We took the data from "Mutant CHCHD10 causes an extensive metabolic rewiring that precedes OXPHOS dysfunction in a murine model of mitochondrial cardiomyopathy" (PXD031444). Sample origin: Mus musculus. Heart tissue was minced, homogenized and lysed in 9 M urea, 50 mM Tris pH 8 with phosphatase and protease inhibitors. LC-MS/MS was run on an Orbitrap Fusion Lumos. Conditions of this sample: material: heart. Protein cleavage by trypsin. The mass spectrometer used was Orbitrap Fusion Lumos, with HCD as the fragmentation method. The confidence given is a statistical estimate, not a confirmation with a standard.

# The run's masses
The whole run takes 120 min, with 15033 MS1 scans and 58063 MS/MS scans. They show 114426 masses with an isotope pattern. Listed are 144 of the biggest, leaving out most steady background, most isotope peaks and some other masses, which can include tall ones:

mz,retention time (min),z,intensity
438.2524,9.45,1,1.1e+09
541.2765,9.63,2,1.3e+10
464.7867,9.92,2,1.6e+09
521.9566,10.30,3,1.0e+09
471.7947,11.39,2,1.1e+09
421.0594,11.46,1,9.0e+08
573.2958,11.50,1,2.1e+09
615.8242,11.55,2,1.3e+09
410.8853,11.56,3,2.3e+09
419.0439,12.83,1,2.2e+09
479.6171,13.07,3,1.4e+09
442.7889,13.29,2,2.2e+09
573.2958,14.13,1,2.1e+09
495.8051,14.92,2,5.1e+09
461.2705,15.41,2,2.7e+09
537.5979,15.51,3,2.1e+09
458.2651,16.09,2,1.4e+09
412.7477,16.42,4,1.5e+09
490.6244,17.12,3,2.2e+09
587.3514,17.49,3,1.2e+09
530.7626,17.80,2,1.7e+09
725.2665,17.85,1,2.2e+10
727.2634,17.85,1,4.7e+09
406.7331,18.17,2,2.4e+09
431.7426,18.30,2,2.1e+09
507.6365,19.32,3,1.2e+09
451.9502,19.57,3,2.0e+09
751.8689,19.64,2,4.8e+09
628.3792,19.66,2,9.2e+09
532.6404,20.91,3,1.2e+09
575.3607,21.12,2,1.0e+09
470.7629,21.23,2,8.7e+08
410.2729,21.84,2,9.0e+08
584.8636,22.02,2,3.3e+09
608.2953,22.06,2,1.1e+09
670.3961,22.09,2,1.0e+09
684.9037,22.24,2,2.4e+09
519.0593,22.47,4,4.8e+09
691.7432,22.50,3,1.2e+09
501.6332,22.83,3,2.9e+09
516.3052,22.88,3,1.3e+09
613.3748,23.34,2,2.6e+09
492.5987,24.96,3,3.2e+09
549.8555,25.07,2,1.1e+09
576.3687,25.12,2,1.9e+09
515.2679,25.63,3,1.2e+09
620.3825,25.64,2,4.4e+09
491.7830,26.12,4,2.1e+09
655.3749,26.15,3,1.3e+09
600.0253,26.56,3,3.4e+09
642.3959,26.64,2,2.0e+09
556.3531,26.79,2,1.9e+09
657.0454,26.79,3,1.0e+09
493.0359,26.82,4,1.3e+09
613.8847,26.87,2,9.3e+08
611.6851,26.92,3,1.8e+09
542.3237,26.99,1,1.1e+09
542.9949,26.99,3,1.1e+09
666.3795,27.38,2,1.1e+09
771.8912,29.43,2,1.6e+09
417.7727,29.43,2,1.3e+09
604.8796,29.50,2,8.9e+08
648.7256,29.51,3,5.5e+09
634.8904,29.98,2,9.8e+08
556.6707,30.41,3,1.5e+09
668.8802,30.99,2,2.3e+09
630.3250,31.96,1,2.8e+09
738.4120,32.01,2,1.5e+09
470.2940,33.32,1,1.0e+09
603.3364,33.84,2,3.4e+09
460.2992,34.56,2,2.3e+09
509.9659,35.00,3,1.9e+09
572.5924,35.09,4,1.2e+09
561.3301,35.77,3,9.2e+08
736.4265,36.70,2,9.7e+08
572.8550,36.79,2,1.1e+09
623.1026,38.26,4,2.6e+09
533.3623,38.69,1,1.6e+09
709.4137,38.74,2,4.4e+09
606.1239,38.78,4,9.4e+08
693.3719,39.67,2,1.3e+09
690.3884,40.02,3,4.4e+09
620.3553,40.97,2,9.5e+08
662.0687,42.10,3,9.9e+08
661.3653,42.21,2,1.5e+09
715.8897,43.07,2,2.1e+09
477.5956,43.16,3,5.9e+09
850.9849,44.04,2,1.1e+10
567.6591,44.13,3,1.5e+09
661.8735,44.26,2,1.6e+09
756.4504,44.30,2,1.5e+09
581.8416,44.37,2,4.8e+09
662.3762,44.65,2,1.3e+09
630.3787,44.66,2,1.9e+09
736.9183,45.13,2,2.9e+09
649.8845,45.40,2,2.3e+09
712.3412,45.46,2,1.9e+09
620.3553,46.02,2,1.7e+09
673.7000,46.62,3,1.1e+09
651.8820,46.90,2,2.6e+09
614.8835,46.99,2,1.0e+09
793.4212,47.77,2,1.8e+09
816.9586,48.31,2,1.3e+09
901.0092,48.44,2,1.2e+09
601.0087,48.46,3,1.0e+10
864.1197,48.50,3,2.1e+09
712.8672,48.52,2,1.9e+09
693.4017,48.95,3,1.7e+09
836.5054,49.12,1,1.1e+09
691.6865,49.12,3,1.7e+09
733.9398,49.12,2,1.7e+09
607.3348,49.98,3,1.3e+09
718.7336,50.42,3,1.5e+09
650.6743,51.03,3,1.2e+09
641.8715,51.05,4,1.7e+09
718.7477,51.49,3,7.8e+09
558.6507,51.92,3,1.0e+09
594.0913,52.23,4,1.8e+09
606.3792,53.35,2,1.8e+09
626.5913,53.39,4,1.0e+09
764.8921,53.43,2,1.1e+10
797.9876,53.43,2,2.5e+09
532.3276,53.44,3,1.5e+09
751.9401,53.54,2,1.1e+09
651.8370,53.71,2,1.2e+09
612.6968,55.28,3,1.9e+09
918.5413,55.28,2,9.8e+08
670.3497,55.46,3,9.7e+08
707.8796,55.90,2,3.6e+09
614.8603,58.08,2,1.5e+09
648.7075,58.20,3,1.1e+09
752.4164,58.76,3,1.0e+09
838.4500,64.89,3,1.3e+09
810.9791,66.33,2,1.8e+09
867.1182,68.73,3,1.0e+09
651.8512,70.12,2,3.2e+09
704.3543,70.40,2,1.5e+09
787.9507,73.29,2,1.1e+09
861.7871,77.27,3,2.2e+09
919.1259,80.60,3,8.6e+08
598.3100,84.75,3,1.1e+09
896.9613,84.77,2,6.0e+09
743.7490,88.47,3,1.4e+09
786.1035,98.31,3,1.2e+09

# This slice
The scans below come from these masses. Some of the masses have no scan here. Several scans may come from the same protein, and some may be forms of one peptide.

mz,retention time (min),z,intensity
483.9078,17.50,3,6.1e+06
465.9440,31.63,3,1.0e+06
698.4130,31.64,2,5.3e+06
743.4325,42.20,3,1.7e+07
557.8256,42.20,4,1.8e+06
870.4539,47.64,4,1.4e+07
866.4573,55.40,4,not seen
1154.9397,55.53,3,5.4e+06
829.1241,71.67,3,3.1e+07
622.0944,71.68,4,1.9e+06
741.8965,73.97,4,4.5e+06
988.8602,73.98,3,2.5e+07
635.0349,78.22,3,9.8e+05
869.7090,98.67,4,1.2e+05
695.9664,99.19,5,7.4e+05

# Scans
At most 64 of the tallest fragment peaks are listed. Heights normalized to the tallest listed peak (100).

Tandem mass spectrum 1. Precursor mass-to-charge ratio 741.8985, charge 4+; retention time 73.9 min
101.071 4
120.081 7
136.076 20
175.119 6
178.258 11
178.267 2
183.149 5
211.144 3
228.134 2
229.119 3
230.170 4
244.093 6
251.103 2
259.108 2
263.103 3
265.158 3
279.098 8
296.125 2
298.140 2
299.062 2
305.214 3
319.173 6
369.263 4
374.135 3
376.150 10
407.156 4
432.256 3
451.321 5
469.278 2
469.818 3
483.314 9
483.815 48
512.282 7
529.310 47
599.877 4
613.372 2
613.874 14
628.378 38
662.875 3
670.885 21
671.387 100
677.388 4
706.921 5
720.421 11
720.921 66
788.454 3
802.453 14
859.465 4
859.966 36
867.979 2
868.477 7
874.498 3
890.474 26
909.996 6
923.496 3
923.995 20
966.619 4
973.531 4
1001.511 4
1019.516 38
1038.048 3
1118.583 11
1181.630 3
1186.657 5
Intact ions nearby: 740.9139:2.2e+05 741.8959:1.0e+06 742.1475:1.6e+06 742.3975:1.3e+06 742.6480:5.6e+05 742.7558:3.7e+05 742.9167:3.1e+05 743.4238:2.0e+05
Peaks accounted for: y1+ 175.119, y3+ 319.173, y4+ 432.256, y5+ 529.310, y5++ 265.158, y6+ 628.378, y8+ 890.474, y9+ 1019.516, y10+ 1118.583, b1++ 369.263, b3+ 966.619, b3++ 483.815, b5++ 613.874, b6++ 671.387, b7++ 720.921, b8++ 802.453, b9++ 859.966, b10++ 923.995, b11++ 973.531, b12++ 1038.048, y5-NH3+ 512.282, y9-H2O+ 1001.511, b6-NH3++ 662.875, internal-PI-CO 183.149, internal-PI 211.144, internal-QV 228.134, internal-VE 229.119, internal-DQ 244.093, internal-YD-CO 251.103, internal-FD 263.103, internal-YD 279.098, internal-PYD 376.150, internal-YDQ 407.156, imm(Q) 101.071, imm(F) 120.081, imm(Y) 136.076, tag ion 305.214
Top hit: [TMTpro]-K[TMTpro]TQPYDVYDQVEFDVPIGSR [almost certain]
From: NADH dehydrogenase [ubiquinone] iron-sulfur protein 2, mitochondrial (Ndufs2, Q91WD5)

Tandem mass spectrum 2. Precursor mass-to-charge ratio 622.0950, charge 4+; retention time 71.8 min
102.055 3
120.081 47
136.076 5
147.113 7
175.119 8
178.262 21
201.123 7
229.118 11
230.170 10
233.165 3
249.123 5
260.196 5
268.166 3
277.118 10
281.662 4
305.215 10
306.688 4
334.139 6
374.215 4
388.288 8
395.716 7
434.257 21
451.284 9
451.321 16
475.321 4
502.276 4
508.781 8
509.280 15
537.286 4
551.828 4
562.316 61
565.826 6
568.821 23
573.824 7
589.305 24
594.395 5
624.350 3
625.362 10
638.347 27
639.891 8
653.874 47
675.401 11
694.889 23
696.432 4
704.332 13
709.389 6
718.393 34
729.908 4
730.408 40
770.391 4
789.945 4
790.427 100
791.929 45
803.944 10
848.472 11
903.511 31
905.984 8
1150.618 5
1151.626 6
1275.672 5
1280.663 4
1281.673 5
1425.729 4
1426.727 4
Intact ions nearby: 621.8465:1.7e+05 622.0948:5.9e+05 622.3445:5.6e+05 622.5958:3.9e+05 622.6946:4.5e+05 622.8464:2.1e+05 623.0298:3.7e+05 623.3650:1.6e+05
Peaks accounted for: y1+ 175.119, y3+ 374.215, y4+ 502.276, y5+ 589.305, y6+ 704.332, y7++ 568.821, y8++ 625.362, y9++ 653.874, y10++ 718.393, y11++ 791.929, y12++ 848.472, y13++ 905.984, b1+ 434.257, b2+ 562.316, b3+ 675.401, b4+ 790.427, b5+ 903.511, y10-H2O++ 709.389, internal-ID-CO 201.123, internal-ID 229.118, internal-FE-CO 249.123, internal-FE 277.118, internal-FEG 334.139, imm(E) 102.055, imm(F) 120.081, tag ion 305.215
Top hit: [TMTpro]-EQIDIFEGIK[TMTpro]DSQAQR [almost certain]
From: Succinate--CoA ligase [GDP-forming] subunit beta, mitochondrial (Suclg2, Q9Z2I8)

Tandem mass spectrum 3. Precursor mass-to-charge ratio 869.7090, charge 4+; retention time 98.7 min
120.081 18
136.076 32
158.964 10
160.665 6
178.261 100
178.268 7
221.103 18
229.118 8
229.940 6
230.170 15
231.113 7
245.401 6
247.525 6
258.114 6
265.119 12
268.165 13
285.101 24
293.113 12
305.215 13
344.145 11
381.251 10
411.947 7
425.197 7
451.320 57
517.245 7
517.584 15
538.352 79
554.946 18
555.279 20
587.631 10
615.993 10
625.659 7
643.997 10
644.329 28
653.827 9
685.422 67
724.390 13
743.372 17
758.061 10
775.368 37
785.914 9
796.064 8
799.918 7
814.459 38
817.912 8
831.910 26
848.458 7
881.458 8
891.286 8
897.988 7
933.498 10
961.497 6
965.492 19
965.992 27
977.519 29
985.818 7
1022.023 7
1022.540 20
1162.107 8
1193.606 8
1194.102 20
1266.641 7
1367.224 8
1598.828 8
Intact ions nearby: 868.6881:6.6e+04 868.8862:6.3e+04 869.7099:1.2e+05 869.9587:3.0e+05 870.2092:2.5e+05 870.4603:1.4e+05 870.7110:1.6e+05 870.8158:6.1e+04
Peaks accounted for: y1+ 451.320, y2+ 538.352, y3+ 685.422, y4+ 814.459, y5+ 977.519, b2+ 285.101, b12++ 653.827, b14++ 775.368, b14+++ 517.245, b15++ 831.910, b15+++ 554.946, b18++ 965.492, b18+++ 643.997, b19++ 1022.023, b22++ 1193.606, b22+++ 796.064, b2-CH4SO+ 221.103, b15-CH4SO+ 1598.828, internal-DL 229.118, internal-YE-CO 265.119, internal-PLG 268.165, internal-YE 293.113, internal-LDD 344.145, internal-LPLG 381.251, imm(F) 120.081, imm(Y) 136.076, tag ion 305.215, b15+++ 13C 555.279, b18++ 13C 965.992, b22++ 13C 1194.102
Top hit: M[Oxidation]HAAYIRPGGVHQDLPLGLLDDIYEFSK[TMTpro] [more likely than not]; MH[Oxidation]AAYIRPGGVHQDLPLGLLDDIYEFSK[TMTpro] [less likely]
These differ only in where the modification sits.
From: NADH dehydrogenase [ubiquinone] iron-sulfur protein 2, mitochondrial (Ndufs2, Q91WD5)

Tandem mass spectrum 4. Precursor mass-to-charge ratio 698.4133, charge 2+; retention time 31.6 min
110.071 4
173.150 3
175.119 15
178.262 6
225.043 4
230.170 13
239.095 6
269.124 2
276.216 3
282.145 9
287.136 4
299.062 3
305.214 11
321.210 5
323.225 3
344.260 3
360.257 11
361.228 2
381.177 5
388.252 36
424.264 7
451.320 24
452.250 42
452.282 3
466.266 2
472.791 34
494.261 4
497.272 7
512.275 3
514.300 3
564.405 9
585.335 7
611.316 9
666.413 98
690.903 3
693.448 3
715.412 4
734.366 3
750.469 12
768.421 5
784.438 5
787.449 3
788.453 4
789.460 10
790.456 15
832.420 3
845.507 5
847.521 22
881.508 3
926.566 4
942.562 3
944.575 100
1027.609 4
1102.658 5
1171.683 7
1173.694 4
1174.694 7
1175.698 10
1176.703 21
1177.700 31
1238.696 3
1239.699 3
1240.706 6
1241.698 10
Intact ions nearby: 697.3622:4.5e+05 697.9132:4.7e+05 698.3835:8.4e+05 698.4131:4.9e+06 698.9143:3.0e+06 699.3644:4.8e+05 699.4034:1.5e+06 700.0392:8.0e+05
Peaks accounted for: y1+ 451.320, y2+ 564.405, y3+ 693.448, y4+ 750.469, y5+ 847.521, y5++ 424.264, y6+ 944.575, y6++ 472.791, b1+ 452.250, b5+ 832.420, y6-H2O+ 926.566, b5-CH4SO+ 768.421, b6-CH4SO+ 881.508, p-CH4SO++ 666.413, internal-PPGE 381.177, internal-PPGEI 494.261, tag ion 305.214
Top hit: [TMTpro]-M[Oxidation]PPGEIK[TMTpro] [almost certain]
From: NADH dehydrogenase [ubiquinone] iron-sulfur protein 2, mitochondrial (Ndufs2, Q91WD5)

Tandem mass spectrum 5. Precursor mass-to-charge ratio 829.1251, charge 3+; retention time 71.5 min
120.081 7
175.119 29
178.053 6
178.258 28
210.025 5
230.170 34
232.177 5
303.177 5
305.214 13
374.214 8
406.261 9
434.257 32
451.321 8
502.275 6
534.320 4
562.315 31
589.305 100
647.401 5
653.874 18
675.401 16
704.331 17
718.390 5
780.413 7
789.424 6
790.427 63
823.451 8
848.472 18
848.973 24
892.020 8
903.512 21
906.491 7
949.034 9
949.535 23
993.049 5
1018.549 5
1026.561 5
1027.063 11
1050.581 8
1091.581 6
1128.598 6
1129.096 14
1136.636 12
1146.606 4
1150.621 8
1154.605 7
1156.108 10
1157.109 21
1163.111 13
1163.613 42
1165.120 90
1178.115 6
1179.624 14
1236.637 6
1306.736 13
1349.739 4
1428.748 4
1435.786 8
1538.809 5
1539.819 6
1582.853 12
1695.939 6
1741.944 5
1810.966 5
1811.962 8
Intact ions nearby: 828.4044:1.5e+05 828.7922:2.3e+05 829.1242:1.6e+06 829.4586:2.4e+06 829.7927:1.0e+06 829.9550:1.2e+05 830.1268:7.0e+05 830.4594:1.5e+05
Same neutral mass as scan 2, in a different charge state and at about the same time. Recurring here: that scan's y1+, y3+, y4+, y5+, y6+, y9++, y10++ and y12++.
Peaks accounted for: y1+ 175.119, y2+ 303.177, y3+ 374.214, y4+ 502.275, y5+ 589.305, y6+ 704.331, y7+ 1136.636, y9+ 1306.736, y9++ 653.874, y10+ 1435.786, y10++ 718.390, y11+ 1582.853, y12+ 1695.939, y12++ 848.472, y13+ 1810.966, y15++ 1026.561, b1+ 434.257, b2+ 562.315, b3+ 675.401, b4+ 790.427, b5+ 903.512, b6+ 1050.581, b7+ 1179.624, b8+ 1236.637, b9+ 1349.739, b11++ 949.034, a1+ 406.261, a2+ 534.320, a3+ 647.401, p-NH3+++ 823.451, imm(F) 120.081, tag ion 305.214, y12++ 13C 848.973, y15++ 13C 1027.063, y13+ 13C 1811.962
Top hit: [TMTpro]-EQIDIFEGIK[TMTpro]DSQAQR [almost certain]
From: Succinate--CoA ligase [GDP-forming] subunit beta, mitochondrial (Suclg2, Q9Z2I8)

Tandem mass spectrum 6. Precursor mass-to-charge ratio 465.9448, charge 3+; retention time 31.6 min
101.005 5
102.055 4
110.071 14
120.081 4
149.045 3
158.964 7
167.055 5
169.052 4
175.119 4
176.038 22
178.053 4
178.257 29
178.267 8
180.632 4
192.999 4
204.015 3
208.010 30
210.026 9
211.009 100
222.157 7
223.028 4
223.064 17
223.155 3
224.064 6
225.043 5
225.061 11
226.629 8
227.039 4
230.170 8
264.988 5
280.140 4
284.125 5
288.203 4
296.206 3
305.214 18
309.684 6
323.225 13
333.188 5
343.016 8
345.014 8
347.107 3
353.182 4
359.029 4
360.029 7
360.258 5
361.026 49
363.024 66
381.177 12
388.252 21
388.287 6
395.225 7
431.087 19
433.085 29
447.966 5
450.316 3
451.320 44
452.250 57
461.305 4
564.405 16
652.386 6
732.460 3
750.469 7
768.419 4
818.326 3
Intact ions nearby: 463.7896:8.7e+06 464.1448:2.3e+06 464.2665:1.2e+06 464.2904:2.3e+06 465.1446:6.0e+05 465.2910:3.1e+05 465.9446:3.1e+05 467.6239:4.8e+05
The same neutral mass as scan 4, in a different charge state and at about the same time. The peaks in common include scan 4's b1+, y1+, y2+ and y4+.
Peaks accounted for: y1+ 451.320, y2+ 564.405, y4+ 750.469, b1+ 452.250, y4-H2O+ 732.460, b5-CH4SO+ 768.419, imm(E) 102.055, tag ion 305.214
Top hit: [TMTpro]-M[Oxidation]PPGEIK[TMTpro] [almost certain]
From: NADH dehydrogenase [ubiquinone] iron-sulfur protein 2, mitochondrial (Ndufs2, Q91WD5)

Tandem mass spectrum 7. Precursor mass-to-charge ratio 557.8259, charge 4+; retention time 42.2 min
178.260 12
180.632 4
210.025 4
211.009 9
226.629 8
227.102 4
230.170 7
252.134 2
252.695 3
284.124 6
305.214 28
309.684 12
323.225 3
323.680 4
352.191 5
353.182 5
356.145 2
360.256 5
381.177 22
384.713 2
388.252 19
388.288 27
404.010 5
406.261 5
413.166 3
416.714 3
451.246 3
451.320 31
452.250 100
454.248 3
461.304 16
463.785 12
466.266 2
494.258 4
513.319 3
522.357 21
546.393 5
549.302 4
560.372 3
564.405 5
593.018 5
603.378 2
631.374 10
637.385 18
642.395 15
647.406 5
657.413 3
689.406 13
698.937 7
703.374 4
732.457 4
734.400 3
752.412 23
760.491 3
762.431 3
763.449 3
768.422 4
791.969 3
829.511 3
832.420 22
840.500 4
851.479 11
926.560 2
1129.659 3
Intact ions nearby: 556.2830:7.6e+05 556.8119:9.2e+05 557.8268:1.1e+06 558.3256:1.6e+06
Compared with scan 4, this peptide measures about 832.46 Da heavier. Recurring here: that scan's b1+, b5+ and y1+. Moved by the same mass, divided by the ion's charge: that scan's y5++ to 840.500 (y10++ here).
Peaks accounted for: y1+ 451.320, y2+ 522.357, y3+ 637.385, y4+ 752.412, y5+ 851.479, y6++ 642.395, y7++ 698.937, y9++ 791.969, y10++ 840.500, y11+++ 593.018, b1+ 452.250, b2+ 549.302, b4+ 703.374, b5+ 832.420, b7++ 689.406, y4-H2O+ 734.400, b5-CH4SO+ 768.422, internal-PPG 252.134, internal-PGE 284.124, internal-PPGE 381.177, internal-PPGEI 494.258, internal-IK[TMTpro] 546.393, internal-K[TMTpro]VD 647.406, internal-GEIK[TMTpro] 732.457, internal-IK[TMTpro]VD 760.491, internal-K[TMTpro]VDD 762.431, internal-PGEIK[TMTpro] 829.511, internal-PPGEIK[TMTpro] 926.560, tag ion 305.214
Top hit: [TMTpro]-M[Oxidation]PPGEIK[TMTpro]VDDAK[TMTpro] [almost certain]
From: NADH dehydrogenase [ubiquinone] iron-sulfur protein 2, mitochondrial (Ndufs2, Q91WD5)

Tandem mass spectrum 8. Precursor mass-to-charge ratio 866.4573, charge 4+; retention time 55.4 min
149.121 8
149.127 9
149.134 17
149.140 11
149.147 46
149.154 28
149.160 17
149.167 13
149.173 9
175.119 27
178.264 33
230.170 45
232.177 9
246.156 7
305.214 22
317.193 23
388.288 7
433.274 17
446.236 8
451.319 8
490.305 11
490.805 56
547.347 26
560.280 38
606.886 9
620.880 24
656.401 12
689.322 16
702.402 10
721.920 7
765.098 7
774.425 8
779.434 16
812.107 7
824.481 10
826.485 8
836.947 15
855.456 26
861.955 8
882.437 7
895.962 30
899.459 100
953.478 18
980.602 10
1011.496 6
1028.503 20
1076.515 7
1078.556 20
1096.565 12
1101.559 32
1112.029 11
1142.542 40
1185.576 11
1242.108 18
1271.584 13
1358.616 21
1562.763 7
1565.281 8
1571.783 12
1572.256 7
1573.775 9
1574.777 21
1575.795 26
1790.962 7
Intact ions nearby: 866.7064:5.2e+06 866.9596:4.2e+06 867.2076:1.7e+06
Peaks accounted for: y1+ 175.119, y2+ 246.156, y3+ 317.193, y4+ 446.236, y5+ 560.280, y6+ 689.322, y8+ 899.459, y9+ 1028.503, y10+ 1142.542, y11+ 1271.584, y12+ 1358.616, y13++ 895.962, y14++ 953.478, y16++ 1076.515, y17++ 1112.029, y18++ 1185.576, y19++ 1242.108, b1+ 433.274, b3+ 980.602, b3++ 490.805, b4++ 547.347, b5++ 620.880, b6++ 656.401, b7++ 721.920, b8++ 779.434, b9++ 836.947, b10+++ 702.402, b12+++ 774.425, b14+++ 855.456, y8-NH3+ 882.437, p-H2O++++ 861.955, tag ion 305.214
Top hit: [TMTpro]-QK[TMTpro]DIFAMDDK[TMTpro]SENEPIENEAAR [almost certain]
From: Succinate--CoA ligase [GDP-forming] subunit beta, mitochondrial (Suclg2, Q9Z2I8)

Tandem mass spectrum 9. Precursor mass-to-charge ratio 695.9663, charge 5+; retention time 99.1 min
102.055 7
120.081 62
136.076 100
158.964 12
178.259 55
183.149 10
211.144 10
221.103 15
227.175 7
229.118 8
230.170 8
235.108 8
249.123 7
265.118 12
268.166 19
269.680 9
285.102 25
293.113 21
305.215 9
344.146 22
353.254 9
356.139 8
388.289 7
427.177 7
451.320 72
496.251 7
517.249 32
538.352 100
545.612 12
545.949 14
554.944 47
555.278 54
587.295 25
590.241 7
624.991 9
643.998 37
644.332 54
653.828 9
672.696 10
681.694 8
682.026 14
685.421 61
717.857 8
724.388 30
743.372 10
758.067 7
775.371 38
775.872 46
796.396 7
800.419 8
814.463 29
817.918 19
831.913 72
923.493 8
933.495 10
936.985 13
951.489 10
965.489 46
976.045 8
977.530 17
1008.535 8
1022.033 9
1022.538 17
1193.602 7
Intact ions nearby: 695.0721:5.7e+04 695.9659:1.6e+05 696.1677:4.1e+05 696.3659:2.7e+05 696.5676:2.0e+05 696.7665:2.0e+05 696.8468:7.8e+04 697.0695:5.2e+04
Peaks accounted for: y1+ 451.320, y2+ 538.352, y2++ 269.680, y3+ 685.421, y4+ 814.463, y5+ 977.530, b2+ 285.102, b3+ 356.139, b4+ 427.177, b5+ 590.241, b12++ 653.828, b13++ 717.857, b14++ 775.371, b14+++ 517.249, b15++ 831.913, b15+++ 554.944, b16+++ 587.295, b17++ 936.985, b17+++ 624.991, b18++ 965.489, b18+++ 643.998, b19++ 1022.033, b19+++ 681.694, b22++ 1193.602, b2-CH4SO+ 221.103, internal-LP-CO 183.149, internal-LP 211.144, internal-LL 227.175, internal-DL 229.118, internal-AY 235.108, internal-YE-CO 265.118, internal-PLG 268.166, internal-YE 293.113, internal-LDD 344.146, imm(E) 102.055, imm(F) 120.081, imm(Y) 136.076, tag ion 305.215, b15+++ 13C 555.278, b18+++ 13C 644.332, b19+++ 13C 682.026, b14++ 13C 775.872, b19++ 13C 1022.538
Top hit: M[Oxidation]HAAYIRPGGVHQDLPLGLLDDIYEFSK[TMTpro] [more likely than not]; MH[Oxidation]AAYIRPGGVHQDLPLGLLDDIYEFSK[TMTpro] [less likely]
These differ only in where the modification sits.
From: NADH dehydrogenase [ubiquinone] iron-sulfur protein 2, mitochondrial (Ndufs2, Q91WD5)

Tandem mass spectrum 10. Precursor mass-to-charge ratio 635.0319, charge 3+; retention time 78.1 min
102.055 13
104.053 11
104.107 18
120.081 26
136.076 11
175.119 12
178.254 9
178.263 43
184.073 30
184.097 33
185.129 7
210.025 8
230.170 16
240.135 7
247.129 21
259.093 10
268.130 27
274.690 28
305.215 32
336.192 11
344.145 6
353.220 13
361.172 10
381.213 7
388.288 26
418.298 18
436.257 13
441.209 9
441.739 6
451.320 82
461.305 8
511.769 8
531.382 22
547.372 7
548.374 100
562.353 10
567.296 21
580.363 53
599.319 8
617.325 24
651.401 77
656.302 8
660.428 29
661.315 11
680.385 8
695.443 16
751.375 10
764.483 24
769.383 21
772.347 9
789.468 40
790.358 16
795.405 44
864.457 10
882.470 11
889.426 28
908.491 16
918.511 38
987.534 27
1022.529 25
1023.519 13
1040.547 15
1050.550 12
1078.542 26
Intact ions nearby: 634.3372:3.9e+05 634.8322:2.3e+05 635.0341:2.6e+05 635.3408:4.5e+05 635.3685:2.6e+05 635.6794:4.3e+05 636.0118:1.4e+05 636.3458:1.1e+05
Peaks accounted for: y1+ 451.320, y2+ 580.363, y3+ 651.401, y4+ 764.483, b5+ 441.209, b7+ 656.302, b8+ 769.383, b9+ 882.470, b11+ 1040.547, y2-H2O+ 562.353, b8-H2O+ 751.375, b9-H2O+ 864.457, b11-H2O+ 1022.529, b11-NH3+ 1023.519, imm(E) 102.055, tag ion 305.215
Top hit: SAGPQSQLLASVIAEK[TMTpro] [almost certain]
From: Beta-adducin (Add2, Q9QYB8)

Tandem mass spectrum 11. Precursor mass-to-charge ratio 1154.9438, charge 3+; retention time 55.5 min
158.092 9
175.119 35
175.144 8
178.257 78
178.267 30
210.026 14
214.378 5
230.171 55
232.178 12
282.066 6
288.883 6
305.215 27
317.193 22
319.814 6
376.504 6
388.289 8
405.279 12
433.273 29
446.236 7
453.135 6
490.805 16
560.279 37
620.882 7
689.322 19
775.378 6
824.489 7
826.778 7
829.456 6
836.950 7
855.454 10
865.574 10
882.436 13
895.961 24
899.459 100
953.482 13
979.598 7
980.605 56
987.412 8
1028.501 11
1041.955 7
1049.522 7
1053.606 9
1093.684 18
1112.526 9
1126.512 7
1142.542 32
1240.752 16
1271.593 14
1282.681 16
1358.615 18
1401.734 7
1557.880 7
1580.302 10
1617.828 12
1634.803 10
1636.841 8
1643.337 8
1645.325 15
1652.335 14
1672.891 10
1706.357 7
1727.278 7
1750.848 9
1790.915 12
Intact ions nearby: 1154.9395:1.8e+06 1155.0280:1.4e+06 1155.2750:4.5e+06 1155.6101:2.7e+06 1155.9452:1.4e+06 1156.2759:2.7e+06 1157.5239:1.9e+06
The same neutral mass as scan 8, at another charge and at about the same time. The peaks in common include that scan's y6+, y8+, y9+, y10+, y11+, y12+, y13++ and y14++.
Peaks accounted for: y1+ 175.119, y3+ 317.193, y4+ 446.236, y5+ 560.279, y6+ 689.322, y8+ 899.459, y9+ 1028.501, y10+ 1142.542, y11+ 1271.593, y12+ 1358.615, y13+ 1790.915, y13++ 895.961, y14++ 953.482, b1+ 433.273, b2+ 865.574, b3+ 980.605, b3++ 490.805, b4+ 1093.684, b5+ 1240.752, b5++ 620.882, b8+ 1557.880, b9+ 1672.891, b9++ 836.950, b14++ 1282.681, y1-NH3+ 158.092, y8-NH3+ 882.436, a1+ 405.279, tag ion 305.215
Top hit: [TMTpro]-QK[TMTpro]DIFAMDDK[TMTpro]SENEPIENEAAR [almost certain]
From: Succinate--CoA ligase [GDP-forming] subunit beta, mitochondrial (Suclg2, Q9Z2I8)

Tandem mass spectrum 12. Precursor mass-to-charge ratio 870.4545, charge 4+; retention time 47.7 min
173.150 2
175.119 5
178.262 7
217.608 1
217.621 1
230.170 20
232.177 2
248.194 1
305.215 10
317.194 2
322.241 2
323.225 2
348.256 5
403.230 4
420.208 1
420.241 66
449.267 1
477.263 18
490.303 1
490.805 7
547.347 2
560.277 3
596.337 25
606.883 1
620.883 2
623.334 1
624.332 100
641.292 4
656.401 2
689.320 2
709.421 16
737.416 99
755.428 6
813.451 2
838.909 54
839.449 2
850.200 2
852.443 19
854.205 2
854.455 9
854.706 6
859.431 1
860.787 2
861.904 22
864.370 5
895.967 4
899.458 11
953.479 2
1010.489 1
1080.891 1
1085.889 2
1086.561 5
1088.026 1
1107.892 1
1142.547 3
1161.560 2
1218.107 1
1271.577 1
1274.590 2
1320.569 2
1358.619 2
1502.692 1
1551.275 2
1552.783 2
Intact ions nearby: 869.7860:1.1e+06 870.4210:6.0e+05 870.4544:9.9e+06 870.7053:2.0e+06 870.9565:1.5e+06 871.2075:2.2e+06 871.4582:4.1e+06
Against scan 11, the neutral mass is about 15.98 Da heavier. The peaks in common include that scan's y5+, y6+, y8+, y10+, y11+, y12+, y13++ and y14++.
Peaks accounted for: y1+ 175.119, y3+ 317.194, y5+ 560.277, y6+ 689.320, y8+ 899.458, y10+ 1142.547, y11+ 1271.577, y12+ 1358.619, y13++ 895.967, y14++ 953.479, b3++ 490.805, b4++ 547.347, b5++ 620.883, b6++ 656.401, b14+++ 860.787, y9-H2O+ 1010.489, p-CH4SO++++ 854.455, tag ion 305.215, p-CH4SO++++ 13C 854.706
Top hit: [TMTpro]-QK[TMTpro]DIFAM[Oxidation]DDK[TMTpro]SENEPIENEAAR [highly likely]
From: Succinate--CoA ligase [GDP-forming] subunit beta, mitochondrial (Suclg2, Q9Z2I8)

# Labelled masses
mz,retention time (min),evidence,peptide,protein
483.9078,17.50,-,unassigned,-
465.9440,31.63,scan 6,[TMTpro]-M[Oxidation]PPGEIK[TMTpro],Ndufs2
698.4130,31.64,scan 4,[TMTpro]-M[Oxidation]PPGEIK[TMTpro],Ndufs2
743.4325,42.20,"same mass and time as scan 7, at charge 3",[TMTpro]-M[Oxidation]PPGEIK[TMTpro]VDDAK[TMTpro],Ndufs2
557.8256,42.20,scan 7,[TMTpro]-M[Oxidation]PPGEIK[TMTpro]VDDAK[TMTpro],Ndufs2
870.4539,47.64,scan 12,[TMTpro]-QK[TMTpro]DIFAM[Oxidation]DDK[TMTpro]SENEPIENEAAR,Suclg2
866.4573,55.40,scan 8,[TMTpro]-QK[TMTpro]DIFAMDDK[TMTpro]SENEPIENEAAR,Suclg2
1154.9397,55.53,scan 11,[TMTpro]-QK[TMTpro]DIFAMDDK[TMTpro]SENEPIENEAAR,Suclg2
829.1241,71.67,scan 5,[TMTpro]-EQIDIFEGIK[TMTpro]DSQAQR,Suclg2
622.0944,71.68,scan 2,[TMTpro]-EQIDIFEGIK[TMTpro]DSQAQR,Suclg2
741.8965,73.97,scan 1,[TMTpro]-K[TMTpro]TQPYDVYDQVEFDVPIGSR,Ndufs2
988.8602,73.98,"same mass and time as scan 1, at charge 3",[TMTpro]-K[TMTpro]TQPYDVYDQVEFDVPIGSR,Ndufs2
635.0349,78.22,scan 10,SAGPQSQLLASVIAEK[TMTpro],Add2
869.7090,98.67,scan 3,M[Oxidation]HAAYIRPGGVHQDLPLGLLDDIYEFSK[TMTpro] (site uncertain),Ndufs2
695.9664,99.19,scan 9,M[Oxidation]HAAYIRPGGVHQDLPLGLLDDIYEFSK[TMTpro] (site uncertain),Ndufs2

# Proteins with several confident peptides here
- Scans 1, 3, 4, 6, 7 and 9: 4 peptides of NADH dehydrogenase [ubiquinone] iron-sulfur protein 2, mitochondrial (Ndufs2, Q91WD5). These scans cover residues 222-249, 304-323 and 351-362 of its 463 residues.
- Scans 2, 5, 8, 11 and 12: 2 peptides of Succinate--CoA ligase [GDP-forming] subunit beta, mitochondrial (Suclg2, Q9Z2I8). These scans cover residues 192-207 and 271-292 of its 433 residues.